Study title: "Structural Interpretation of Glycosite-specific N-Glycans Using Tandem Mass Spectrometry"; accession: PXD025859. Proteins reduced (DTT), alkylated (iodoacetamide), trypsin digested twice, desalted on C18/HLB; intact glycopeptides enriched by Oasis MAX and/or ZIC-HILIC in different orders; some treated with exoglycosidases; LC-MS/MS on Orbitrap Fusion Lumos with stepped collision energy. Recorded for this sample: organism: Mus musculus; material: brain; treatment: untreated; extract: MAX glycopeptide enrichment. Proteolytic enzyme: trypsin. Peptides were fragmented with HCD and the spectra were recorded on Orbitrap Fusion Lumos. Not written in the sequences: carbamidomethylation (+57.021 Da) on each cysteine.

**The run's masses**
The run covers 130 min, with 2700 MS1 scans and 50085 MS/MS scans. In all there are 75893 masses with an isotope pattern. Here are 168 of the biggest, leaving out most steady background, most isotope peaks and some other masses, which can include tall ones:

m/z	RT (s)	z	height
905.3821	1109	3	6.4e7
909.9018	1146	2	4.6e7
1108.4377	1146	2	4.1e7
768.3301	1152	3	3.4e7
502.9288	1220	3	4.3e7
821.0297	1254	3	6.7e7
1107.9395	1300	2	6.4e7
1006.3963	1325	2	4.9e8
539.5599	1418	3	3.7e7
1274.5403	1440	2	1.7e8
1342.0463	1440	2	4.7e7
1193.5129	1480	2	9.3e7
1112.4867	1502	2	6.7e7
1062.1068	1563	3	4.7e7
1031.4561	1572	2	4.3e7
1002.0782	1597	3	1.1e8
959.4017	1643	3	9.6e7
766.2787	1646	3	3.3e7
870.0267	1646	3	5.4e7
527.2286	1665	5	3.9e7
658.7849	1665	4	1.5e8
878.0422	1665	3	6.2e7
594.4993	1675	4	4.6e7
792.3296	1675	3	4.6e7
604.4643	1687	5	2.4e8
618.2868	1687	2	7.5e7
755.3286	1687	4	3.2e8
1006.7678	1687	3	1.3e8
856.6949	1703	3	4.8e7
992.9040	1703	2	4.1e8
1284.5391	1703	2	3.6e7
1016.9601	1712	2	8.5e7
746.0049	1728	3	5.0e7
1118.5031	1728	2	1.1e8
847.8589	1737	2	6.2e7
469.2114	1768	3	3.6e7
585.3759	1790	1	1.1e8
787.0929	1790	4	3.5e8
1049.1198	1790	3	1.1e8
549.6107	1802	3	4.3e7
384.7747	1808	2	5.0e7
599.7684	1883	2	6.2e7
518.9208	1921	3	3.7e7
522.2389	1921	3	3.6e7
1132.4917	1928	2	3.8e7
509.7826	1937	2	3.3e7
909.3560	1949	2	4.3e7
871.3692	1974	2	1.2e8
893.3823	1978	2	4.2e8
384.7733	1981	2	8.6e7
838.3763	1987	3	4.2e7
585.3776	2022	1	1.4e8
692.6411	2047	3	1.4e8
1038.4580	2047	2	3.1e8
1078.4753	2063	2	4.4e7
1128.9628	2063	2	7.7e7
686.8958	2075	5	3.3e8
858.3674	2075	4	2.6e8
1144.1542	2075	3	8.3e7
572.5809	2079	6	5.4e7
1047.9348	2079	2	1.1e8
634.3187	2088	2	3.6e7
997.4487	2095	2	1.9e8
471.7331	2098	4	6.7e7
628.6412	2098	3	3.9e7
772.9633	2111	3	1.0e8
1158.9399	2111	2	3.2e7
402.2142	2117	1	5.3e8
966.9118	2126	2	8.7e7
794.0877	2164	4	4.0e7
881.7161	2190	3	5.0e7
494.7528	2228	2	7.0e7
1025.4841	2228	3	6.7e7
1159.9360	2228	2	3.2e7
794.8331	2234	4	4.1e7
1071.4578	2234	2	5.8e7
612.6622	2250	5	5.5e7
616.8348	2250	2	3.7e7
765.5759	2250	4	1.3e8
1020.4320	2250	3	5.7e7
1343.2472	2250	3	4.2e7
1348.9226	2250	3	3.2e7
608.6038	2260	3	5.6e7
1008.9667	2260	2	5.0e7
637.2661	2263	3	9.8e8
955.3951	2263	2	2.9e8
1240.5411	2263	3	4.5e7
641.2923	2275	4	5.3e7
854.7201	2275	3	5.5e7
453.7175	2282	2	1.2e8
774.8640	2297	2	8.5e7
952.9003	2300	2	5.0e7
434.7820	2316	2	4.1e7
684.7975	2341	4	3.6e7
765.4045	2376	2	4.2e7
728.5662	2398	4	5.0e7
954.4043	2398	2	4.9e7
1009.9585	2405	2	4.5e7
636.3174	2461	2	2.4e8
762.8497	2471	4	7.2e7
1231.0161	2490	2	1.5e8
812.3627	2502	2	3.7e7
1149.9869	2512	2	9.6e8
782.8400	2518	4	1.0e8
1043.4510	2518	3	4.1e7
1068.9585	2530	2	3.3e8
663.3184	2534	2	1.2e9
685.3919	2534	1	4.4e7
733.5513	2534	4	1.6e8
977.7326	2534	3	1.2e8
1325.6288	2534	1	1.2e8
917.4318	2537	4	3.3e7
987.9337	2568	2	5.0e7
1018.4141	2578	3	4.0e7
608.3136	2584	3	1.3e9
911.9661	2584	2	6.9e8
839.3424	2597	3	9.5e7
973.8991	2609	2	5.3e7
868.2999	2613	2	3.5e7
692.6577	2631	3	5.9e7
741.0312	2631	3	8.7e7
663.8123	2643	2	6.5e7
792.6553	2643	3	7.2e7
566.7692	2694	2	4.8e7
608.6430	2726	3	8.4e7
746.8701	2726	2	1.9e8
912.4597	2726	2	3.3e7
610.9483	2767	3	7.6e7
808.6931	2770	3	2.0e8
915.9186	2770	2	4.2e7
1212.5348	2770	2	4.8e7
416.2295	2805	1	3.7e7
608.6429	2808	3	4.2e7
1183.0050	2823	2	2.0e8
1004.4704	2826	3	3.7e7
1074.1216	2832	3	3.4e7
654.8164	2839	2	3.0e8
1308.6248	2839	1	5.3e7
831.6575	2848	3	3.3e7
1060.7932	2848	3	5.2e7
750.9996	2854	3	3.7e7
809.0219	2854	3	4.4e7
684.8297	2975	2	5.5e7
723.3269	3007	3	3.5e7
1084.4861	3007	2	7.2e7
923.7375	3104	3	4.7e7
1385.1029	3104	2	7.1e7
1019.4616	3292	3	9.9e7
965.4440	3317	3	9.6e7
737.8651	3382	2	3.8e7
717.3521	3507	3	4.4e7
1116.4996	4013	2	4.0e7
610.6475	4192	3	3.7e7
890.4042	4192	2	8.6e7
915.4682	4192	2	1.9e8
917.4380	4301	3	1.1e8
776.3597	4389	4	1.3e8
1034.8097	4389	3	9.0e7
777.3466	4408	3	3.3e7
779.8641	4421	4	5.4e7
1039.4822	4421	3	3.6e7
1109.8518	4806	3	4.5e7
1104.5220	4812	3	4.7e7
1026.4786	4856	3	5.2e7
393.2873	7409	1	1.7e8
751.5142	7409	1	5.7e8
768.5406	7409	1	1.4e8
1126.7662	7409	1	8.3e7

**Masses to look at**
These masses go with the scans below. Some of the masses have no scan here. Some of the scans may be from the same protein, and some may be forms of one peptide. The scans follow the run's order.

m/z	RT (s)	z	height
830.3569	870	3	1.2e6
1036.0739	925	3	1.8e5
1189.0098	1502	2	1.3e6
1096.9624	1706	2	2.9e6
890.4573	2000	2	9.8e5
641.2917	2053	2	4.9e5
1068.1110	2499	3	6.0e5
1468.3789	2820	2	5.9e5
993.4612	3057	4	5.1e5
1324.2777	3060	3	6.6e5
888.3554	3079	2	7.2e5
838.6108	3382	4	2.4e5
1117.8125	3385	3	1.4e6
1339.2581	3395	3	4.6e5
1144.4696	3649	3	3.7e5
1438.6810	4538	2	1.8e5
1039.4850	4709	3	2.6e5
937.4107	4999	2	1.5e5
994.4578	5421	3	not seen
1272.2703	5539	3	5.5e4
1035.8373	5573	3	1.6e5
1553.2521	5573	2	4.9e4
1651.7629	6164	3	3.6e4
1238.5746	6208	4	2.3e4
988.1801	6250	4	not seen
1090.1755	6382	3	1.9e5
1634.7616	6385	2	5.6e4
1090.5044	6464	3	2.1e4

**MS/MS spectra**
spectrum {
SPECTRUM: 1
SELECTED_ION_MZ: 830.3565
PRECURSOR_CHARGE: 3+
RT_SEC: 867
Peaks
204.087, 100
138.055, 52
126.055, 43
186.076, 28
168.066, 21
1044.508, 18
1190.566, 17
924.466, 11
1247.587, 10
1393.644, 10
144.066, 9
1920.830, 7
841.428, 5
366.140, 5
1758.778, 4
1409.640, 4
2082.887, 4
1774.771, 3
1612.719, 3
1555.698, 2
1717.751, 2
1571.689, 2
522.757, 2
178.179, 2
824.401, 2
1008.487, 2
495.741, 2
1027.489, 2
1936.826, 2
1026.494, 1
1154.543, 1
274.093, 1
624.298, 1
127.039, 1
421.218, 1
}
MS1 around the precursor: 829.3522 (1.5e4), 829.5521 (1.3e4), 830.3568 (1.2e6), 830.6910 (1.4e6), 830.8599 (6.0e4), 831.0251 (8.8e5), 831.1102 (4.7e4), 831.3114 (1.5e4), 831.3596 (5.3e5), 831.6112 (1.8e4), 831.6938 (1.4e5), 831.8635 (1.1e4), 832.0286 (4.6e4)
Ions assigned: none made
What it could be: none found

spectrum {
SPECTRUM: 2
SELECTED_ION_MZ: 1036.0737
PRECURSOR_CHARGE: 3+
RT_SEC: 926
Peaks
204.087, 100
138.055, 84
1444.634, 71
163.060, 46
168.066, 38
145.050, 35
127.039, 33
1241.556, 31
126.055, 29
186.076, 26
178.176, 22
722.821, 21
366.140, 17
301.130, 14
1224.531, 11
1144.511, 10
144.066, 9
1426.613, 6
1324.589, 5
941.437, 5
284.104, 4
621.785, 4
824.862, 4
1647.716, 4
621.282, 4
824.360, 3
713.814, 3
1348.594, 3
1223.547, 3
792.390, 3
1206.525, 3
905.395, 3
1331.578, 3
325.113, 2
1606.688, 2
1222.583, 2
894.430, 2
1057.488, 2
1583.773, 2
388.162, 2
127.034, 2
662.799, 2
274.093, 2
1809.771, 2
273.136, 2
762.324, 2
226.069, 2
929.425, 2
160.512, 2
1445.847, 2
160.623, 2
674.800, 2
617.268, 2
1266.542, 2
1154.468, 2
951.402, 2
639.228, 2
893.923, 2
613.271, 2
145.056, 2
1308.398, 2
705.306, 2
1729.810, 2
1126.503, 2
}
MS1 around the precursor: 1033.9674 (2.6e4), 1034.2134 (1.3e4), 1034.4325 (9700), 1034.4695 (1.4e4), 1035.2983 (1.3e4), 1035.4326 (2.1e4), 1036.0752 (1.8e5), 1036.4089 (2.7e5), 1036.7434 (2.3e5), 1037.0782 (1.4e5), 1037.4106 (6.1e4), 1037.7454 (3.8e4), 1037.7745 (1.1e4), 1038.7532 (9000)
Ions assigned: 138.055 (oxonium HexNAc fragment), 144.066 (oxonium HexNAc fragment), 168.066 (oxonium HexNAc-2H2O), 186.076 (oxonium HexNAc-H2O), 204.087 (oxonium HexNAc), 273.136 (a2), 301.130 (b2), 366.140 (oxonium HexHexNAc), 388.162 (b3), 617.268 (b5), 621.282 (Y0²⁺), 621.785 (Y0²⁺ iso1), 722.821 (Y1²⁺), 762.324 (b6-H2O), 824.360 (Y2²⁺), 824.862 (Y2²⁺ iso1), 905.395 (Y3²⁺), 941.437 (y9), 951.402 (b8), 1241.556 (Y0), 1444.634 (Y1), 1647.716 (Y2), 1809.771 (Y3)
What it could be:
- YHSQTYGN(HexNAc2Hex9)GSK (90%)
From: Protein OS-9 (Os9, Q8K2C7)

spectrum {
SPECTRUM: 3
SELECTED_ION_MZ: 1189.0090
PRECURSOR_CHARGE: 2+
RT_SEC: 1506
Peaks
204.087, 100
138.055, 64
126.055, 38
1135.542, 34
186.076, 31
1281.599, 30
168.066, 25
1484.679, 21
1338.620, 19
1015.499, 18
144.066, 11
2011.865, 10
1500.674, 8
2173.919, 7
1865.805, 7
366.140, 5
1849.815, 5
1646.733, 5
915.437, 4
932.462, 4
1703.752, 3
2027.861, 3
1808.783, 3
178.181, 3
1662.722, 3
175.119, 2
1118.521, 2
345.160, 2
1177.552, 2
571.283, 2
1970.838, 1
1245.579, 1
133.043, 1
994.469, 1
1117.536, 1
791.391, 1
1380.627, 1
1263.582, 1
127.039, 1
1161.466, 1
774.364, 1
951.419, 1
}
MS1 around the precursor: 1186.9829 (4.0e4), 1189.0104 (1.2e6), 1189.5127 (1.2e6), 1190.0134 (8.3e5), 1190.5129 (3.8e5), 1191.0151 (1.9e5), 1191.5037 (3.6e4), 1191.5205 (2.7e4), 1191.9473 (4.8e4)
Ions assigned: 133.043 (immonium C(cam)), 138.055 (oxonium HexNAc fragment), 144.066 (oxonium HexNAc fragment), 168.066 (oxonium HexNAc-2H2O), 175.119 (y1), 186.076 (oxonium HexNAc-H2O), 204.087 (oxonium HexNAc), 345.160 (b3), 366.140 (oxonium HexHexNAc), 571.283 (y5-NH3), 932.462 (Y0), 1135.542 (Y1), 1281.599 (Y1+Fuc), 1338.620 (Y2), 1484.679 (Y2+Fuc), 1500.674 (Y3), 1662.722 (Y4)
What it could be:
- ALCPN(HexNAc4Hex3Fuc1)TTR (90%)
From: Metabotropic glutamate receptor 2 (Grm2, Q14BI2)

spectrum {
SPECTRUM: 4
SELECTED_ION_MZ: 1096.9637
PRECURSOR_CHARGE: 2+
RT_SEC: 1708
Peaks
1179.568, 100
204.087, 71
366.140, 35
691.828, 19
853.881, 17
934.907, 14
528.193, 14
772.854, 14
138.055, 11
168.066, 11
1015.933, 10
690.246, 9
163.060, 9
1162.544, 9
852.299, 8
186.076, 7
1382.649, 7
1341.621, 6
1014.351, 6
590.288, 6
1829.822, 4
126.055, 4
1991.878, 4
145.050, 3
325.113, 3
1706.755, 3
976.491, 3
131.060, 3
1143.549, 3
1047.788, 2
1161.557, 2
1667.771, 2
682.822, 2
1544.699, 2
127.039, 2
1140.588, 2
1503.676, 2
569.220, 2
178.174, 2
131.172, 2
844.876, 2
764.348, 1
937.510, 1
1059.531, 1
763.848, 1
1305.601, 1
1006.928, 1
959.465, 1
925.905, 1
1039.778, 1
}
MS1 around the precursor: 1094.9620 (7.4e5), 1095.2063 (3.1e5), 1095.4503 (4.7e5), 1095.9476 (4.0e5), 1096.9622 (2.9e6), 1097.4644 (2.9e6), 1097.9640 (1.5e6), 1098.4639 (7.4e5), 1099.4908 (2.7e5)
Ions assigned: none made
What it could be: no confident match

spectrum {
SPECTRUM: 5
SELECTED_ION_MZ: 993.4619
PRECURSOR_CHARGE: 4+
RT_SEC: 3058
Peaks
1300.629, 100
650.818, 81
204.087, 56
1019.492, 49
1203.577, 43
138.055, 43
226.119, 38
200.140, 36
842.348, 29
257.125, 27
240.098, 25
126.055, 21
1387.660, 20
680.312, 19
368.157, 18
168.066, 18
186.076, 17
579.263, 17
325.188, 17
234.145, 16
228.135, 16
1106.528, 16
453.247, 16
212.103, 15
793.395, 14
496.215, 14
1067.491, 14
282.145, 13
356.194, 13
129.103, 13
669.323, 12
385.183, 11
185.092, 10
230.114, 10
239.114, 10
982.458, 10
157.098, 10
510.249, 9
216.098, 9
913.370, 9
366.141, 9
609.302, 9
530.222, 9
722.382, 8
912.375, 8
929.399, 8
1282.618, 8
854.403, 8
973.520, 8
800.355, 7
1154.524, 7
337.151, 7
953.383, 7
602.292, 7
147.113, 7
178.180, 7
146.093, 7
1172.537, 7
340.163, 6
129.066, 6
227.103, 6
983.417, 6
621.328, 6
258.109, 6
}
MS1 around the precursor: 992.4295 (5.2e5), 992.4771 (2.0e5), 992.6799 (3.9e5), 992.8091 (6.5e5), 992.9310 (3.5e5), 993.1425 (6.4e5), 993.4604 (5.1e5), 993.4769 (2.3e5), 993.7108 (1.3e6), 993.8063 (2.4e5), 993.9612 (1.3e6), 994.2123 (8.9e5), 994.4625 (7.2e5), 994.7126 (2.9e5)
Ions assigned: 129.066 (internal AG), 129.103 (y1-H2O), 147.113 (y1), 157.098 (internal SP-CO), 185.092 (internal SP), 200.140 (a2), 212.103 (internal TQ-H2O), 216.098 (internal SQ), 226.119 (internal QP), 227.103 (internal PE), 228.135 (b2), 230.114 (internal TQ), 234.145 (y2), 240.098 (internal EAG-H2O), 257.125 (internal QQ), 258.109 (internal EAG), 282.145 (internal SPP), 325.188 (internal PQV), 356.194 (b3), 453.247 (internal QPQV), 510.249 (y9²⁺), 579.263 (y5), 602.292 (y11²⁺), 621.328 (internal PPSPEL), 650.818 (y12²⁺), 669.323 (internal PQVQTD), 680.312 (y6), 793.395 (y7), 800.355 (b7), 912.375 (b8-NH3), 913.370 (b8-NH3 iso1), 929.399 (b8), 983.417 (b9-NH3), 1019.492 (y9), 1106.528 (y10), 1172.537 (y22-NH3²⁺), 1203.577 (y11), 1282.618 (y12-H2O), 1300.629 (y12), 1387.660 (y13)
What it could be:
- NIQQDNSEAGTQPQVQTDGQQTSQSPPSPELTSEESK (90%)
From: Heat shock protein 105 kDa (Hsph1, Q61699)

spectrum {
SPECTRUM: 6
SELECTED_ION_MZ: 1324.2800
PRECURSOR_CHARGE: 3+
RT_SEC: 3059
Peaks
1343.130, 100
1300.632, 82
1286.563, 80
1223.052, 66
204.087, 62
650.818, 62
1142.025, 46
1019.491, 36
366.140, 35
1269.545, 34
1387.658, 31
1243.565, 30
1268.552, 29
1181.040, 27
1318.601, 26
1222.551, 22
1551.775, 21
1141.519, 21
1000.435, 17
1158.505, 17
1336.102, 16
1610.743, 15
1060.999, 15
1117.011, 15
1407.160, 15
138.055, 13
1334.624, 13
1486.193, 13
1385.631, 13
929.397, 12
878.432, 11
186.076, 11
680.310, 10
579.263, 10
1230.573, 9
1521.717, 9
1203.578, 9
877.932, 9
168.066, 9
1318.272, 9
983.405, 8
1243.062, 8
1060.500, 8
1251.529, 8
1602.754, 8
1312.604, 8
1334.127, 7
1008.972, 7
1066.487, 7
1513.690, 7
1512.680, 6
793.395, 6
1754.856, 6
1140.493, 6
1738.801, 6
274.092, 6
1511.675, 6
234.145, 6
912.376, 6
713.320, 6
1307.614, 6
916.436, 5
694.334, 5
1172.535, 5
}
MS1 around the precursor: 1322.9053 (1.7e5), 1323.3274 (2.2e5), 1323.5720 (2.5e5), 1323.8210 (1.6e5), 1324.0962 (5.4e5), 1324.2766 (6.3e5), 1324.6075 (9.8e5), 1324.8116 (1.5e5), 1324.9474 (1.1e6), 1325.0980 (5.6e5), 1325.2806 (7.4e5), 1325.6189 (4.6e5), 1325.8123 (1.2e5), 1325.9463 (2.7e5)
The same neutral mass as scan 5, in a different charge state and at about the same time. The peaks in common include that scan's y5, y6, y7, y9, y11, y12, y12²⁺ and y13.
Ions assigned: 234.145 (y2), 579.263 (y5), 650.818 (y12²⁺), 680.310 (y6), 694.334 (y13²⁺), 713.320 (b6), 793.395 (y7), 912.376 (b8-NH3), 916.436 (y17²⁺), 929.397 (b8), 983.405 (b9-NH3), 1000.435 (b9), 1008.972 (y19²⁺), 1019.491 (y9), 1066.487 (y20²⁺), 1117.011 (y21²⁺), 1140.493 (b11-H2O), 1158.505 (b11), 1172.535 (y22-NH3²⁺), 1181.040 (y22²⁺), 1203.578 (y11), 1230.573 (y23²⁺), 1268.552 (b12-H2O), 1269.545 (b12-NH3), 1286.563 (b12), 1300.632 (y12), 1318.272 (precursor-H2O³⁺), 1318.601 (precursor-NH3³⁺), 1334.127 (y25-H2O²⁺), 1334.624 (y25-NH3²⁺), 1343.130 (y25²⁺), 1387.658 (y13), 1407.160 (y26²⁺), 1486.193 (y28²⁺), 1511.675 (b14), 1512.680 (b14 iso1), 1513.690 (b14 iso2), 1521.717 (y29²⁺), 1602.754 (y15), 1610.743 (b15), 1738.801 (b16)
What it could be:
- NIQQDNSEAGTQPQVQTDGQQTSQSPPSPELTSEESK (99%)
From: Heat shock protein 105 kDa (Hsph1, Q61699)

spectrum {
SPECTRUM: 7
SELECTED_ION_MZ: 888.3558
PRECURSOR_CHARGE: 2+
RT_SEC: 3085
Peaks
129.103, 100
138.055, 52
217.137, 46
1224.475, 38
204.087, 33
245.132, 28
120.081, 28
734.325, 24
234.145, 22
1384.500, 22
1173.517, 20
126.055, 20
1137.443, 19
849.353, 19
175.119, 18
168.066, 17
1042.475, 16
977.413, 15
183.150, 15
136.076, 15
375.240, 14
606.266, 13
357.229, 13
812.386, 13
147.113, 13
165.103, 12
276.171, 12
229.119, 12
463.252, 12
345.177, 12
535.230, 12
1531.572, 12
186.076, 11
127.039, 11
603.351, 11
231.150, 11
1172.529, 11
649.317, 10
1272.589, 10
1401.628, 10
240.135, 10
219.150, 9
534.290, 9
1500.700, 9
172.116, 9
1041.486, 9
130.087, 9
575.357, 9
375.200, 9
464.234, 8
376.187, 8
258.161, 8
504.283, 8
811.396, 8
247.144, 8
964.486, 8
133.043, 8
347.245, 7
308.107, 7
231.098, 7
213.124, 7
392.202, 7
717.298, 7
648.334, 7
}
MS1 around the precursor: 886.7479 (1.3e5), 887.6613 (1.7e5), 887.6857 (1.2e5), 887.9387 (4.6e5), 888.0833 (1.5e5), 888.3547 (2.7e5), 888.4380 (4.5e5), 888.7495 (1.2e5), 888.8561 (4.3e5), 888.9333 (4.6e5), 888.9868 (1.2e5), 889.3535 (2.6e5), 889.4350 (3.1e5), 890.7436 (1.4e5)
Ions assigned: 120.081 (immonium F), 133.043 (immonium C(cam)), 175.119 (y1), 217.137 (a2), 245.132 (b2), 375.200 (y3), 392.202 (b3), 535.230 (y4), 606.266 (y5), 717.298 (y6-NH3), 734.325 (y6), 849.353 (y7), 977.413 (y8), 1137.443 (y9), 1224.475 (y10), 1384.500 (y11), 1531.572 (y12)
What it could be:
- MLFCSCQDQACAER (99%)
From: GDNF family receptor alpha-2 (Gfra2, O08842)
Apparently also in the isolation window: KFVEVMTEYNATQSK/2 at m/z 887.94, with 147.113 (y1), 234.145 (y2), 276.171 (b2), 375.240 (b3), 463.252 (y4), 504.283 (b4), 534.290 (y5), 603.351 (b5), 648.334 (y6), 811.396 (y7), 964.486 (b8), 1041.486 (y9), 1172.529 (y10)

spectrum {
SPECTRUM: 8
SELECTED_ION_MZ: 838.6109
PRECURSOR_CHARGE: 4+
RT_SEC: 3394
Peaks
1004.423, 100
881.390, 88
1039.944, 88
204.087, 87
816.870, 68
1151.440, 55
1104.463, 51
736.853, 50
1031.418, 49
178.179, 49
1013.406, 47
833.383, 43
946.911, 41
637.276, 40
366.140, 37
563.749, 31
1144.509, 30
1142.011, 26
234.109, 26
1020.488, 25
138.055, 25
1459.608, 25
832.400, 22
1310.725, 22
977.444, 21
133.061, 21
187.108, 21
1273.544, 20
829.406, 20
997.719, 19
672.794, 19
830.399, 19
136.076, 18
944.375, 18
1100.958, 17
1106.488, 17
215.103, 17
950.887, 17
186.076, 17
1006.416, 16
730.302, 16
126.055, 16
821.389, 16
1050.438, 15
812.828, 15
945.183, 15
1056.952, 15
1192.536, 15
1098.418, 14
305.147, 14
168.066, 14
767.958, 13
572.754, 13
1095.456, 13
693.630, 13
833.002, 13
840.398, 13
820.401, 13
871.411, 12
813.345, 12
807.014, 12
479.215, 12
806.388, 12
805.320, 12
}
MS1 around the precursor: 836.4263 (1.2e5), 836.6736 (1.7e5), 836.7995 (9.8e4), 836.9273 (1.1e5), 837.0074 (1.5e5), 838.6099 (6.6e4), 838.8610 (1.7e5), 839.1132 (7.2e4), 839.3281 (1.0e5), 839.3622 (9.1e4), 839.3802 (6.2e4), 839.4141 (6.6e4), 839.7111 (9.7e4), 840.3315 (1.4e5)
Ions assigned: 187.108 (internal DV-CO), 215.103 (internal DV), 693.630 (y18³⁺), 736.853 (y13²⁺), 816.870 (y14²⁺), 881.390 (y15²⁺), 946.911 (y16²⁺), 977.444 (y9), 1004.423 (y17²⁺), 1013.406 (b10-H2O), 1031.418 (b10), 1039.944 (y18²⁺), 1095.456 (y19-H2O²⁺), 1104.463 (y19²⁺), 1144.509 (b11), 1273.544 (b12), 1459.608 (b14)
What it could be:
- VPTEEEDGSSLEADMECPNQRPTESSDVDK (85%)
- PVTEEEDGSSLEADMECPNQRPTESSDVDK (5%)
Two adjacent residues could be the other way round.
From: Heat shock protein 105 kDa (Hsph1, Q61699)

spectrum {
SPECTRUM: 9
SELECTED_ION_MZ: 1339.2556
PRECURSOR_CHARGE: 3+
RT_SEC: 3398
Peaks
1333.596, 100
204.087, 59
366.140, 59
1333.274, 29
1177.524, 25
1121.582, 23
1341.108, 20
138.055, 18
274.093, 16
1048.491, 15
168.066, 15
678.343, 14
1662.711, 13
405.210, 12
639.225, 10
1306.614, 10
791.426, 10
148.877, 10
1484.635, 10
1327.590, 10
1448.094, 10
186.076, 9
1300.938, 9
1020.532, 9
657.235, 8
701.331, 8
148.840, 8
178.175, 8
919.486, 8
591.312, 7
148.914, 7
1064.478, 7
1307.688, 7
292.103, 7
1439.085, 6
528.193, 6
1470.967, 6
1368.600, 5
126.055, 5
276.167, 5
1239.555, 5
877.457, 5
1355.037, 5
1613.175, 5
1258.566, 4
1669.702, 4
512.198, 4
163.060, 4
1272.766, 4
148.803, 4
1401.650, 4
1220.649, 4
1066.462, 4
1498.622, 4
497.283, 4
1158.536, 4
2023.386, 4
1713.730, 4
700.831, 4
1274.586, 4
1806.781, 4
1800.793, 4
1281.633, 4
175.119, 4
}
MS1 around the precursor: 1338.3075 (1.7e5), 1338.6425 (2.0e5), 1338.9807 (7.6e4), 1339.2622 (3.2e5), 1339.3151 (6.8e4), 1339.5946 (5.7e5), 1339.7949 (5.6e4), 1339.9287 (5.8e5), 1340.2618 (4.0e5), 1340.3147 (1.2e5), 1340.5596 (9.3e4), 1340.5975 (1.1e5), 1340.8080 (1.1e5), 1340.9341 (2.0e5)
Ions assigned: 175.119 (y1), 276.167 (y2), 405.210 (y3), 591.312 (y5), 678.343 (y6), 791.426 (y7), 919.486 (y8), 1020.532 (y9), 1048.491 (b10), 1064.478 (y20²⁺), 1121.582 (y10), 1177.524 (y22²⁺), 1220.649 (y11), 1274.586 (b12), 1307.688 (y12), 1355.037 (b26²⁺), 1439.085 (b28-H2O²⁺), 1448.094 (b28²⁺), 1484.635 (y28²⁺), 1498.622 (b29²⁺), 1613.175 (b31²⁺), 1662.711 (b16), 1669.702 (b32²⁺)
What it could be:
- TESVSEASTRPEGESDPEGADSSCNESVTTQLSSVETR (90%)
From: E3 ubiquitin-protein ligase HECW2 (Hecw2, Q6I6G8)

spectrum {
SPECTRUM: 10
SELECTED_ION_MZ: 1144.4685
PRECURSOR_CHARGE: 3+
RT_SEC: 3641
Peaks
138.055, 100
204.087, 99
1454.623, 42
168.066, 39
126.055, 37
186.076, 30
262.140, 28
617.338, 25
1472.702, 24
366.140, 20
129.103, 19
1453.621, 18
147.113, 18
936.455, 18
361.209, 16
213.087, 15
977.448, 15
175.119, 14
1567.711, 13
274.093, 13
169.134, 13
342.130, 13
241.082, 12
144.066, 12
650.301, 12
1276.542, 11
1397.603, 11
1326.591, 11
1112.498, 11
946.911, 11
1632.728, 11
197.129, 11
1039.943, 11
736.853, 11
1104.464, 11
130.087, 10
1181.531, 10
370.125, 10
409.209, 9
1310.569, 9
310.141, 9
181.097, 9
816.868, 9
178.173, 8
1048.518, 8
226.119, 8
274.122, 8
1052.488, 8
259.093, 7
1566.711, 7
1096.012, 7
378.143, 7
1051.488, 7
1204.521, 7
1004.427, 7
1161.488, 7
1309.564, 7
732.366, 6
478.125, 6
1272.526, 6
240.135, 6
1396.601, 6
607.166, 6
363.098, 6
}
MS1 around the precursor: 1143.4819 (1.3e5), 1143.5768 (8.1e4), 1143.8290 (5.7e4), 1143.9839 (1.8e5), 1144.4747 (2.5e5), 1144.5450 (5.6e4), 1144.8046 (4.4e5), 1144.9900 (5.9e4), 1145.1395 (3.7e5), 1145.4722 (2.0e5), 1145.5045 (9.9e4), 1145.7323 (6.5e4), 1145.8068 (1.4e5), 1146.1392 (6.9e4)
Against scan 8, this peptide measures about 79.97 Da heavier. The peaks in common include that scan's y9, y13²⁺, y14²⁺, y16²⁺, y17²⁺, y18²⁺ and y19²⁺.
Ions assigned: 129.103 (y1-H2O), 130.087 (y1-NH3), 147.113 (y1), 169.134 (a2), 197.129 (b2), 262.140 (y2), 361.209 (y3), 378.143 (b3), 409.209 (b4-H3PO4), 650.301 (y6), 736.853 (y13²⁺), 816.868 (y14²⁺), 946.911 (y16²⁺), 977.448 (y9), 1004.427 (y17²⁺), 1039.943 (y18²⁺), 1104.464 (y19²⁺), 1204.521 (y21²⁺), 1276.542 (y23²⁺), 1472.702 (y13), 1632.728 (y14)
What it could be:
- VPT(ph)EEEDGSSLEADMECPNQRPTESSDVDK (90%)
From: Heat shock protein 105 kDa (Hsph1, Q61699)

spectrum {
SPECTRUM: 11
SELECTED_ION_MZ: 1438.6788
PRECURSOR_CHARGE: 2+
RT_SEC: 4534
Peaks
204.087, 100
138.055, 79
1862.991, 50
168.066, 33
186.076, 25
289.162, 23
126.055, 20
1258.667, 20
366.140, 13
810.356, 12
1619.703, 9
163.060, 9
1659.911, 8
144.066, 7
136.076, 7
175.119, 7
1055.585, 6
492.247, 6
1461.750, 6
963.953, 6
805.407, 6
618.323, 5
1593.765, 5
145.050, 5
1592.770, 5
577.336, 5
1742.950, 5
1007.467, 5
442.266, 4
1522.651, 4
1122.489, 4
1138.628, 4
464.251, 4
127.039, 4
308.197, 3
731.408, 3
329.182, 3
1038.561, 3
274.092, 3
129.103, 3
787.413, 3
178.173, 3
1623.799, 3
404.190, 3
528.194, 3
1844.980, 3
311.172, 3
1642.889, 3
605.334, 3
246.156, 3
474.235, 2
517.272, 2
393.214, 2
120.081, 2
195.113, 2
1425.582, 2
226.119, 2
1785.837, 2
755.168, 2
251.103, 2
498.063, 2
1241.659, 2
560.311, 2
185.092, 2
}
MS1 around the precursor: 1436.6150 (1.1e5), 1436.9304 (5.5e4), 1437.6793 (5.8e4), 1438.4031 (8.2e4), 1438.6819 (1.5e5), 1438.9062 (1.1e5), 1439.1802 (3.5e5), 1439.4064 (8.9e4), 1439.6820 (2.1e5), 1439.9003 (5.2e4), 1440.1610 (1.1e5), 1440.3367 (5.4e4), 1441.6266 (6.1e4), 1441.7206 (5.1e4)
Ions assigned: 136.076 (immonium Y), 138.055 (oxonium HexNAc fragment), 144.066 (oxonium HexNAc fragment), 168.066 (oxonium HexNAc-2H2O), 175.119 (y1), 186.076 (oxonium HexNAc-H2O), 204.087 (oxonium HexNAc), 251.103 (internal YS), 289.162 (y2), 311.172 (internal NLT-H2O), 329.182 (internal NLT), 366.140 (oxonium HexHexNAc), 404.190 (y3), 442.266 (internal LNLT), 464.251 (a5), 474.235 (b5-H2O), 492.247 (b5), 517.272 (y4), 528.194 (oxonium Hex2HexNAc), 577.336 (a6), 605.334 (b6), 618.323 (y5), 731.408 (y6), 1038.561 (y9-NH3), 1055.585 (y9), 1659.911 (Y0), 1862.991 (Y1)
What it could be:
- LAYSGIPLNLTLDNR with an N-glycan of about 1216 Da, composition not settled (90%)
From: Gamma-aminobutyric acid receptor subunit beta-3 (Gabrb3, P63080)

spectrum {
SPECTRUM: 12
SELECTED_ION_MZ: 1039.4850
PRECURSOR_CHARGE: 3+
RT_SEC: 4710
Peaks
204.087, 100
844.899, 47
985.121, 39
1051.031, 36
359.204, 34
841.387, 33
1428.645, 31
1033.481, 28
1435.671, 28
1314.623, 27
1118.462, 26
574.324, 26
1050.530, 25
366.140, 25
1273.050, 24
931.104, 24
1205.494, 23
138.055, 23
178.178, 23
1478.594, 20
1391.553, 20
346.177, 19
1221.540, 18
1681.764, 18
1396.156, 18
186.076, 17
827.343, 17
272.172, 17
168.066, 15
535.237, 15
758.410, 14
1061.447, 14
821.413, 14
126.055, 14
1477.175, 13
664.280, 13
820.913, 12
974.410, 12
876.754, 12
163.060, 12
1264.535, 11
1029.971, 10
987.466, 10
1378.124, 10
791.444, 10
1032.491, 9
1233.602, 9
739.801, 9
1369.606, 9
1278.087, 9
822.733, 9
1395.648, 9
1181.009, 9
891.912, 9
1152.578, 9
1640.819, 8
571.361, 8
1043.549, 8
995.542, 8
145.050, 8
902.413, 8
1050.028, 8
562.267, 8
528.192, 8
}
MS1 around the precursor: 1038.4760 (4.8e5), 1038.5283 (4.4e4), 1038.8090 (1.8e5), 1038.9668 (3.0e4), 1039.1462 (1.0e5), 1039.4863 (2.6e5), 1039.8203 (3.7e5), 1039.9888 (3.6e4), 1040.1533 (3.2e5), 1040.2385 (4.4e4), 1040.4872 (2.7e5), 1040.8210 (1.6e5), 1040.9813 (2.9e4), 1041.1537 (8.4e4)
Ions assigned: 272.172 (y2), 359.204 (y3), 571.361 (y5), 791.444 (y7), 841.387 (y15²⁺), 891.912 (y16²⁺), 995.542 (y9), 1033.481 (precursor-H2O³⁺), 1043.549 (b10), 1061.447 (b19²⁺), 1264.535 (b23-H2O²⁺), 1435.671 (b13), 1681.764 (y15)
What it could be:
- RGSNVSLTLDMCTPGCNEEGFGYLVSPR (90%)
From: Tyrosine-protein phosphatase non-receptor type 5 (Ptpn5, P54830)
Apparently also in the isolation window: YTVPLPSPVQDSENLSGESGSFYEGTDDK/3 at m/z 1040.15, with 535.237 (y5), 574.324 (b5), 664.280 (y6), 758.410 (b7), 827.343 (y7), 974.410 (y8), 1118.462 (y10), 1205.494 (y11), 1478.594 (y14), 1640.819 (b15)

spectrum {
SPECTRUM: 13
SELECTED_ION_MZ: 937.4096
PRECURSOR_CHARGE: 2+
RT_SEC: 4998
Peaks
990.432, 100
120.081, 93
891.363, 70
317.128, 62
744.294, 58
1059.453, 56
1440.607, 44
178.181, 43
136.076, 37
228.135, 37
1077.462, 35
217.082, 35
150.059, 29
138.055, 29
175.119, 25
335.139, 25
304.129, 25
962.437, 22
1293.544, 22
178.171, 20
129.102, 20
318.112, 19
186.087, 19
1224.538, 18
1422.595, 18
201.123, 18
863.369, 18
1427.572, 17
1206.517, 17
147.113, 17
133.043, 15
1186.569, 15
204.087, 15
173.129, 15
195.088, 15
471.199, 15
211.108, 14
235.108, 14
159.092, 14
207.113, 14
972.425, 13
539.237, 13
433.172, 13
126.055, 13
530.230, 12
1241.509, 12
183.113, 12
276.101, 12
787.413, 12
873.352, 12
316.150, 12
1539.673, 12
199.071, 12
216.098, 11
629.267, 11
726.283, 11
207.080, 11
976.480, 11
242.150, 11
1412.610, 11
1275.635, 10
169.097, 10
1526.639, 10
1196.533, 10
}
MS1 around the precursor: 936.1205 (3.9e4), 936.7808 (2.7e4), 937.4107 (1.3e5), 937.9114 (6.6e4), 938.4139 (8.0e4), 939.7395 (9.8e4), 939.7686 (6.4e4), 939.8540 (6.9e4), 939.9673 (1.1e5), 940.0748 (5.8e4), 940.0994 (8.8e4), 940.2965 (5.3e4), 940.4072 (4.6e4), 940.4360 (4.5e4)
Ions assigned: 120.081 (immonium F), 150.059 (y1), 186.087 (internal QG), 195.088 (b2), 199.071 (internal SE-H2O), 207.080 (y2), 207.113 (internal SF-CO), 217.082 (internal SE), 228.135 (internal VQ), 235.108 (internal SF), 316.150 (internal SEV), 317.128 (y3-H2O), 318.112 (y3-NH3), 335.139 (y3), 471.199 (b4), 530.230 (b10-H2O²⁺), 539.237 (b10²⁺), 629.267 (b6), 726.283 (b7-H2O), 744.294 (b7), 863.369 (a8), 873.352 (b8-H2O), 891.363 (b8), 962.437 (a9), 972.425 (b9-H2O), 990.432 (b9), 1059.453 (b10-H2O), 1077.462 (b10), 1196.533 (a11), 1206.517 (b11-H2O), 1224.538 (b11), 1293.544 (b12-H2O), 1412.610 (a13), 1422.595 (b13-H2O), 1440.607 (b13), 1539.673 (b14)
What it could be:
- HGFETGDFVSFSEVQGM (99%)
From: Ubiquitin-like modifier-activating enzyme 1 (Uba1, Q02053)

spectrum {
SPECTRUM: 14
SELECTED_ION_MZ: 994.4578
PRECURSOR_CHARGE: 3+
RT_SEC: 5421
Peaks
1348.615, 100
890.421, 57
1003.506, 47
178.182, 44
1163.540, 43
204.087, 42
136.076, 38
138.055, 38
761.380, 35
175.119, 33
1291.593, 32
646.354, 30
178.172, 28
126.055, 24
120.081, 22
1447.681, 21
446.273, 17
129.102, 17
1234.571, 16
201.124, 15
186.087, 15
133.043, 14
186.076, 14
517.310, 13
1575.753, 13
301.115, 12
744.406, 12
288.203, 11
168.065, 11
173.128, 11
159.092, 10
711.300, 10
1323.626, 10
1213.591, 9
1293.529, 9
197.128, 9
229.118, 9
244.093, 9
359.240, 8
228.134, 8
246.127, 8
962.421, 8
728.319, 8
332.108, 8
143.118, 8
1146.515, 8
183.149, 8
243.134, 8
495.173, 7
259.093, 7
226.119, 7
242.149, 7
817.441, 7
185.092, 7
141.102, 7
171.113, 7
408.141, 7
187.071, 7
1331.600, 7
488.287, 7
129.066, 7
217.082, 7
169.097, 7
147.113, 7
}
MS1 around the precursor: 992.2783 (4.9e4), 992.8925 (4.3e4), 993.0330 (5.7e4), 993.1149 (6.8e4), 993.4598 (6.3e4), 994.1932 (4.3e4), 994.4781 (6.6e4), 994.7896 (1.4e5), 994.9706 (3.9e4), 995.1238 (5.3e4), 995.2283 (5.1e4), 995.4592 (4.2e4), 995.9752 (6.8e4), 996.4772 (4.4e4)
Ions assigned: 129.066 (internal GA), 133.043 (immonium C(cam)), 136.076 (immonium Y), 143.118 (internal LG-CO), 171.113 (internal LG), 175.119 (y1), 186.087 (b2), 187.071 (internal DA), 201.124 (internal DL-CO), 217.082 (internal TD), 228.134 (internal NL), 229.118 (internal DL), 242.149 (internal LGA), 243.134 (internal LE), 244.093 (internal QD), 288.203 (y2), 301.115 (b3), 332.108 (internal TDD), 359.240 (y3), 446.273 (y4), 495.173 (internal YTDD), 517.310 (y5), 646.354 (y6), 711.300 (b7-NH3), 728.319 (b7), 761.380 (y7), 890.421 (y8), 962.421 (b9), 1003.506 (y9), 1146.515 (y10-NH3), 1163.540 (y10), 1234.571 (y11), 1291.593 (y12), 1293.529 (b12), 1331.600 (y13-NH3), 1348.615 (y13), 1447.681 (y14), 1575.753 (y16)
What it could be:
- GQDANLEAYTDDLGAVGGACLEDEASALR (99%)
From: WD repeat domain phosphoinositide-interacting protein 2 (Wipi2, Q80W47)

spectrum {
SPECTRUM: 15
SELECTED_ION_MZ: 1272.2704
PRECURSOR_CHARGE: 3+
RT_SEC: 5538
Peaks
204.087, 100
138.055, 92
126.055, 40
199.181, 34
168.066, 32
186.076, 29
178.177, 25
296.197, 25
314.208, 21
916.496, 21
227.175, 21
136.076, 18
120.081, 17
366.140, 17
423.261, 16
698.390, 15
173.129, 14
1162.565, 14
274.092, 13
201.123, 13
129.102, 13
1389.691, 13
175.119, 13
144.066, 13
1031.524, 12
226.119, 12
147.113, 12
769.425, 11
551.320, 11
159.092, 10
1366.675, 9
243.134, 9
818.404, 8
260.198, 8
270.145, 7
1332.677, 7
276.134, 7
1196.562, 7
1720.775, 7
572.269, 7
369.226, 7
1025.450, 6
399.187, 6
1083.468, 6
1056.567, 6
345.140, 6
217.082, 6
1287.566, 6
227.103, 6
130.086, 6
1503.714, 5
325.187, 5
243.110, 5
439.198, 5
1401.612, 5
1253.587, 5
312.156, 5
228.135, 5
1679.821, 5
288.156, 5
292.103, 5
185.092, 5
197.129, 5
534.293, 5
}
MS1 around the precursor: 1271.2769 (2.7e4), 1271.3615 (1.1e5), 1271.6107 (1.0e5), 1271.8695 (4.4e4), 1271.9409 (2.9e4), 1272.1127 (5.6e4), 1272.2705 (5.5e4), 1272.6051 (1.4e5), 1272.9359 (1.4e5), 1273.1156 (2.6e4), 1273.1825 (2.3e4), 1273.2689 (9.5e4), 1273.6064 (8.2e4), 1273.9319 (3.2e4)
Ions assigned: 120.081 (immonium F), 129.102 (y1-H2O), 130.086 (y1-NH3), 136.076 (immonium Y), 147.113 (y1), 199.181 (a2), 227.175 (b2), 228.135 (internal GGL), 260.198 (y2), 270.145 (internal SLS-H2O), 288.156 (internal SLS), 296.197 (b3-H2O), 314.208 (b3), 345.140 (internal SEQ), 423.261 (y3), 439.198 (internal FQY), 534.293 (y4-NH3), 551.320 (y4), 698.390 (y5), 769.425 (y6), 916.496 (y7), 1031.524 (y8), 1162.565 (y9), 1332.677 (y11), 1389.691 (y12), 1720.775 (y15)
What it could be:
- LISLSEQNLVDCSHAQGNQGCNGGLMDFAFQYIK (90%)
From: Procathepsin L (Ctsl, P06797)

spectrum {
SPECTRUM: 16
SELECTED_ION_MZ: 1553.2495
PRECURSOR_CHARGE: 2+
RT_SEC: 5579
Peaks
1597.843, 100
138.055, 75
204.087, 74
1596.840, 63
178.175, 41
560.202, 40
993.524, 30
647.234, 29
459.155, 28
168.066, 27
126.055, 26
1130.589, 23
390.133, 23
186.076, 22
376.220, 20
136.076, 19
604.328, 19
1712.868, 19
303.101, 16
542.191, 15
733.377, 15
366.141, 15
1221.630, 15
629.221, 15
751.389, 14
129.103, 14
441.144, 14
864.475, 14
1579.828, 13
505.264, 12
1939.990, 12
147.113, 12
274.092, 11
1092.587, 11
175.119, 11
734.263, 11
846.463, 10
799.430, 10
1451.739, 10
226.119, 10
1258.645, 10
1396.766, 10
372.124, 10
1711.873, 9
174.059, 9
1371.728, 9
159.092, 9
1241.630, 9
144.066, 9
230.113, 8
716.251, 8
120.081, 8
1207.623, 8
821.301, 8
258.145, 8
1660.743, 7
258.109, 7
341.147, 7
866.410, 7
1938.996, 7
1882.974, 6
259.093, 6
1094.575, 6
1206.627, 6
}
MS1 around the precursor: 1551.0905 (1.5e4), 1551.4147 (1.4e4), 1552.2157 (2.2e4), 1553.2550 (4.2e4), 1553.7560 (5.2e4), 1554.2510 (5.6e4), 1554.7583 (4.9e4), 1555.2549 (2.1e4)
Ions assigned: 120.081 (immonium F), 129.103 (y1-H2O), 147.113 (y1), 174.059 (b1), 258.145 (y2-NH3), 303.101 (b2), 341.147 (internal DPQ), 372.124 (b3-H2O), 376.220 (y3), 390.133 (b3), 459.155 (b4-H2O), 505.264 (y4), 560.202 (b5-H2O), 604.328 (y5), 647.234 (b6-H2O), 733.377 (y6), 734.263 (b7-H2O), 751.389 (internal PQLQHF), 821.301 (b8-H2O), 846.463 (y7), 993.524 (y8), 1130.589 (y9), 1258.645 (y10), 1371.728 (y11), 1579.828 (y13-NH3), 1596.840 (y13), 1597.843 (y13 iso1), 1711.873 (y14), 1712.868 (y14 iso1), 1938.996 (y17), 1939.990 (y17 iso1)
What it could be:
- (ac)-MESSTSSSGSALGAVDPQLQHFIEVETQK (99%)
From: Mitochondrial import inner membrane translocase subunit Tim8 A (Timm8a1, Q9WVA2)

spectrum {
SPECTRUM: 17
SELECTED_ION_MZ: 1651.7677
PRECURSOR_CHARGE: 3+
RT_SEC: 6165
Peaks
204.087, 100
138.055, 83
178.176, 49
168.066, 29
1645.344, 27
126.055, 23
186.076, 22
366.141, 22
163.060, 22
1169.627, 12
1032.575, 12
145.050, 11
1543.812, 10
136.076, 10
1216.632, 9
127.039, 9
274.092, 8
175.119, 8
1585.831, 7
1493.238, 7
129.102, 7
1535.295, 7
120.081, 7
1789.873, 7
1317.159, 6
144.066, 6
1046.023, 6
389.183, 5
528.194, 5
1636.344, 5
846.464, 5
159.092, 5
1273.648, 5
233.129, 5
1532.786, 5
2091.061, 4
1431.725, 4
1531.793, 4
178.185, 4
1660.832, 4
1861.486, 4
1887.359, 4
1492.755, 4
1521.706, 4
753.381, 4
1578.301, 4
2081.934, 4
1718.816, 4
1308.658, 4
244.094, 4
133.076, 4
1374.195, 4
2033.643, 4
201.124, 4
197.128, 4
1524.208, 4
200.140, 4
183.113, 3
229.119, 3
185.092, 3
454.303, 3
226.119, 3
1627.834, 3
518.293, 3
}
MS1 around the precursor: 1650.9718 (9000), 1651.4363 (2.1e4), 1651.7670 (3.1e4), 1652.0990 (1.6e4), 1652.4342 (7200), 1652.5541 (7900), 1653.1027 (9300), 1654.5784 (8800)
Ions assigned: 120.081 (immonium F), 138.055 (oxonium HexNAc fragment), 144.066 (oxonium HexNAc fragment), 168.066 (oxonium HexNAc-2H2O), 175.119 (y1), 183.113 (internal LS-H2O), 186.076 (oxonium HexNAc-H2O), 201.124 (internal LS), 204.087 (oxonium HexNAc), 244.094 (internal EN), 366.141 (oxonium HexHexNAc), 454.303 (b4), 518.293 (y4), 528.194 (oxonium Hex2HexNAc), 753.381 (b7-NH3), 846.464 (y7), 1032.575 (y9), 1046.023 (y18²⁺), 1169.627 (y10), 1273.648 (y22²⁺), 1308.658 (y23-NH3²⁺), 1317.159 (y23²⁺), 1531.793 (y13), 1532.786 (y13 iso1), 1543.812 (Y0²⁺), 1645.344 (Y1²⁺), 1660.832 (y14), 1789.873 (y15), 2091.061 (y18)
What it could be:
- LLN(HexNAc6Hex4)LSDNLLSTLEENTFHSVNTLETLR (90%)
From: Leucine-rich repeat and immunoglobulin-like domain-containing nogo receptor-interacting protein 3 (Lingo3, Q6GQU6)

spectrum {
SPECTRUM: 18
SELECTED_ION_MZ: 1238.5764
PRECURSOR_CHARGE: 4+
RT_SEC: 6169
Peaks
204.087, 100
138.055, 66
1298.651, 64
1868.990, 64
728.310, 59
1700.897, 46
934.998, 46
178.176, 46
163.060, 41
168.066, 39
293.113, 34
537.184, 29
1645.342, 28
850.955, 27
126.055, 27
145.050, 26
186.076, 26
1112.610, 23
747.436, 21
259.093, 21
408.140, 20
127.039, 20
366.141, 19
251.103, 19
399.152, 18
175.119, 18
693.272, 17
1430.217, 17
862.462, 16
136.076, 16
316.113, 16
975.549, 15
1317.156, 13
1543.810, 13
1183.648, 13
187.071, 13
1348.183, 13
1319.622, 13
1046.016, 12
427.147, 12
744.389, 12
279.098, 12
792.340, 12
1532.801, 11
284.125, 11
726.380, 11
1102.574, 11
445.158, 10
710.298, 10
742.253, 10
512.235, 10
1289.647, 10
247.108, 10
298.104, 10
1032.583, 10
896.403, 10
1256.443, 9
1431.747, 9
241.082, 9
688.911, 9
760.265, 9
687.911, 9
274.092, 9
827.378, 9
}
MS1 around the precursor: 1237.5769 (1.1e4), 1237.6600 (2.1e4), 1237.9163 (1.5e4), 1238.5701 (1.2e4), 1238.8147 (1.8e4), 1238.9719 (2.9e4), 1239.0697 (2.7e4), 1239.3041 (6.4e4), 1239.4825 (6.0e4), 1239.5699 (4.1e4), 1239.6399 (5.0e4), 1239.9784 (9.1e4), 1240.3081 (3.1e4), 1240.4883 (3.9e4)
Ions assigned: none made
What it could be: unassigned

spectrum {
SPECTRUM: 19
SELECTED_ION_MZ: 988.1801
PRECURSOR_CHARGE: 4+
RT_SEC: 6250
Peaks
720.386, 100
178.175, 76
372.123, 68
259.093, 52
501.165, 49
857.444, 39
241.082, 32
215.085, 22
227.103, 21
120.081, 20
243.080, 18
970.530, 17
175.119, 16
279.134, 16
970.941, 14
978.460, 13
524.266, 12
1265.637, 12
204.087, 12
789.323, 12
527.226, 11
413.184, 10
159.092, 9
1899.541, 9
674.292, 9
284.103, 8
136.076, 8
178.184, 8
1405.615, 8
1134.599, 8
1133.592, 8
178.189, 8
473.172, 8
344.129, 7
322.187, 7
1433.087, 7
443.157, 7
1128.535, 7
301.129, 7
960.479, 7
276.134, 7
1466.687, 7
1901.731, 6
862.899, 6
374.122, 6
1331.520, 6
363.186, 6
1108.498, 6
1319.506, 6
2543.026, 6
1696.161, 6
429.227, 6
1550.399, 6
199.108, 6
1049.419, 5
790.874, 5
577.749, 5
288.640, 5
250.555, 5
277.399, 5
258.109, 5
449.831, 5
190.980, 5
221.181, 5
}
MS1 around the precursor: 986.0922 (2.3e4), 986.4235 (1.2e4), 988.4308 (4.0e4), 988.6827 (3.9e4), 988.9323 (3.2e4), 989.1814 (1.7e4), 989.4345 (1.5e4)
Ions assigned: none made
What it could be: no confident match

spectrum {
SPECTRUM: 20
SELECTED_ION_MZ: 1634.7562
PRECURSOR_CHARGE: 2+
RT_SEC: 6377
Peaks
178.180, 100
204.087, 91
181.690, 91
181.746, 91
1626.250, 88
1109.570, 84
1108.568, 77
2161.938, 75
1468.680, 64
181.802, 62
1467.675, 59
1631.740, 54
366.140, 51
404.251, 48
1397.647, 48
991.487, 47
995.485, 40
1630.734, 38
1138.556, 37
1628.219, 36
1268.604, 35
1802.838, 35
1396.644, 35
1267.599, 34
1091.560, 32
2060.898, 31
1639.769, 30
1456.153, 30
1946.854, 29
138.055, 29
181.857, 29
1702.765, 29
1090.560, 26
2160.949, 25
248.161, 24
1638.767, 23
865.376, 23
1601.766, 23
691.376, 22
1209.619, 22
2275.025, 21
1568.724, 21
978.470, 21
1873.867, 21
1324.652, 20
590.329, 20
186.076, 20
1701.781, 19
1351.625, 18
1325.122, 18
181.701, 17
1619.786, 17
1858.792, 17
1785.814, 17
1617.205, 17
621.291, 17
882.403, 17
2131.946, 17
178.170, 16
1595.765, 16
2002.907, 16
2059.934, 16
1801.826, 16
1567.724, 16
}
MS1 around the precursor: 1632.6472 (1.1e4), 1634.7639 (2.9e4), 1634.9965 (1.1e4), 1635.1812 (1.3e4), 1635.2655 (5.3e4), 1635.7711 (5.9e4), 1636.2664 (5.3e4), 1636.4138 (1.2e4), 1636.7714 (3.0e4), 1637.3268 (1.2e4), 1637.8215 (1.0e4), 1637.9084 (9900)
Ions assigned: 248.161 (y2), 404.251 (y4), 590.329 (y5), 621.291 (b6), 691.376 (y6), 865.376 (b8-NH3), 882.403 (b8), 978.470 (b9-NH3), 991.487 (y9), 995.485 (b9), 1090.560 (b10-H2O), 1091.560 (b10-H2O iso1), 1108.568 (b10), 1109.570 (b10 iso1), 1138.556 (y10), 1209.619 (b11), 1267.599 (y11), 1268.604 (y11 iso1), 1396.644 (y12), 1397.647 (y12 iso1), 1467.675 (y13), 1468.680 (y13 iso1), 1567.724 (b14), 1568.724 (b14 iso1), 1626.250 (precursor-NH3²⁺), 1630.734 (y14), 1631.740 (y14 iso1), 1638.767 (b15), 1639.769 (b15 iso1), 1701.781 (y15), 1801.826 (b16), 2160.949 (y19)
What it could be:
- SGTIFDNFLITNDEAYAEEFGNETWGVTK (99%)
From: Calreticulin (Calr, P14211)

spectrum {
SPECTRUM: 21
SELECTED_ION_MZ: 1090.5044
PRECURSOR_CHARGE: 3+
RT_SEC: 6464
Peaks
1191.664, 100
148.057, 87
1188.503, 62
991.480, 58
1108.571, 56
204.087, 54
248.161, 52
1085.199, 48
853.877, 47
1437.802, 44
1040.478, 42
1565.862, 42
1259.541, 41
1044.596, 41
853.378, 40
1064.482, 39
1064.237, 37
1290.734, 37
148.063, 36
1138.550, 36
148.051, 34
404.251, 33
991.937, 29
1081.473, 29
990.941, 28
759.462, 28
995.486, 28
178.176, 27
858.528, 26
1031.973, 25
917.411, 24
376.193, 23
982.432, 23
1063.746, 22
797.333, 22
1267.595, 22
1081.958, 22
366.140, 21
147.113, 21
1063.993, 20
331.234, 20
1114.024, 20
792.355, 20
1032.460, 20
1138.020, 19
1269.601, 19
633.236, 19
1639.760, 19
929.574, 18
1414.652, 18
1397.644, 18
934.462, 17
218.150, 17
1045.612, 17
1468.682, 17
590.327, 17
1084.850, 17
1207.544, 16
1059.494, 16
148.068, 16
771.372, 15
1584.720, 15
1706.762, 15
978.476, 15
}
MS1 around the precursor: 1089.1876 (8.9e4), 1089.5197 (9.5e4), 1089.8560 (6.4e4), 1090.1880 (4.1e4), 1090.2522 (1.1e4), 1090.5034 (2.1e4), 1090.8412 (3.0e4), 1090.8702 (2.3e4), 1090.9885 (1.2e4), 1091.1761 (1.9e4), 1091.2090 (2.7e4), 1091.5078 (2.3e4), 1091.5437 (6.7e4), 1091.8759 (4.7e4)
Relative to scan 20, this peptide measures about 0.99 Da heavier. The peaks in common include scan 20's b9, b10, y2, y4, y5, y9, y10 and y11. Moved by the same mass: that scan's b15 to 1639.760.
Ions assigned: 147.113 (y1), 248.161 (y2), 404.251 (y4), 590.327 (y5), 934.462 (y8), 991.480 (y9), 995.486 (b9), 1081.473 (y19²⁺), 1108.571 (b10), 1138.020 (y20²⁺), 1138.550 (y10), 1267.595 (y11), 1639.760 (b15)
What it could be:
- SGTIFDNFLITN(deam)DEAYAEEFGNETWGVTK (65%)
From: Calreticulin (Calr, P14211), if the peptide is right

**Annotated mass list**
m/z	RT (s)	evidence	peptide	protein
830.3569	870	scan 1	unknown	-
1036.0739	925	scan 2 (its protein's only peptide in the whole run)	YHSQTYGN(HexNAc2Hex9)GSK	Os9 (rests on one peptide)
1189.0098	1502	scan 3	ALCPN(HexNAc4Hex3Fuc1)TTR	Grm2
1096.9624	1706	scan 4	unknown	-
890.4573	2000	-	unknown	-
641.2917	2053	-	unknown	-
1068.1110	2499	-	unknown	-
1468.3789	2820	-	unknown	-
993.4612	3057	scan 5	NIQQDNSEAGTQPQVQTDGQQTSQSPPSPELTSEESK	Hsph1
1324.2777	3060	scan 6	NIQQDNSEAGTQPQVQTDGQQTSQSPPSPELTSEESK	Hsph1
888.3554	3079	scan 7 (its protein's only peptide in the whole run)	MLFCSCQDQACAER	Gfra2 (rests on one peptide)
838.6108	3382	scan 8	VPTEEEDGSSLEADMECPNQRPTESSDVDK	Hsph1
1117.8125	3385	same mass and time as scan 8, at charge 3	VPTEEEDGSSLEADMECPNQRPTESSDVDK	Hsph1
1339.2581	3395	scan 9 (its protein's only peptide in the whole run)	TESVSEASTRPEGESDPEGADSSCNESVTTQLSSVETR	Hecw2 (rests on one peptide)
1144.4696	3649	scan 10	VPT(ph)EEEDGSSLEADMECPNQRPTESSDVDK	Hsph1
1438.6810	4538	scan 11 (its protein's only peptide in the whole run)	LAYSGIPLNLTLDNR carrying about 1216 Da of N-glycan of unsettled composition	Gabrb3 (rests on one peptide)
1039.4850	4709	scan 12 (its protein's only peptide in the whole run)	RGSNVSLTLDMCTPGCNEEGFGYLVSPR	Ptpn5 (rests on one peptide)
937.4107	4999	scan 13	HGFETGDFVSFSEVQGM	Uba1
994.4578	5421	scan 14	GQDANLEAYTDDLGAVGGACLEDEASALR	Wipi2
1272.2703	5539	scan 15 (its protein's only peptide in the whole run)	LISLSEQNLVDCSHAQGNQGCNGGLMDFAFQYIK	Ctsl (rests on one peptide)
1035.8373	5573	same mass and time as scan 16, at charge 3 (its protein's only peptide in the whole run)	(ac)-MESSTSSSGSALGAVDPQLQHFIEVETQK	Timm8a1 (rests on one peptide)
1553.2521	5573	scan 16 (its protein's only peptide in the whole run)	(ac)-MESSTSSSGSALGAVDPQLQHFIEVETQK	Timm8a1 (rests on one peptide)
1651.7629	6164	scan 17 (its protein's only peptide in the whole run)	LLN(HexNAc6Hex4)LSDNLLSTLEENTFHSVNTLETLR	Lingo3 (rests on one peptide)
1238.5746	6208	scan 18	unknown	-
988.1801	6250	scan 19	unknown	-
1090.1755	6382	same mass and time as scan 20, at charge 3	SGTIFDNFLITNDEAYAEEFGNETWGVTK	Calr
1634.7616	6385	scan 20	SGTIFDNFLITNDEAYAEEFGNETWGVTK	Calr
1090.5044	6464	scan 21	SGTIFDNFLITN(deam)DEAYAEEFGNETWGVTK (uncertain)	Calr, if the peptide is right

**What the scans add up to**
- Scans 5, 6, 8 and 10: 2 peptides of Heat shock protein 105 kDa (Hsph1, Q61699). These scans cover residues 501-567 of its 858 residues.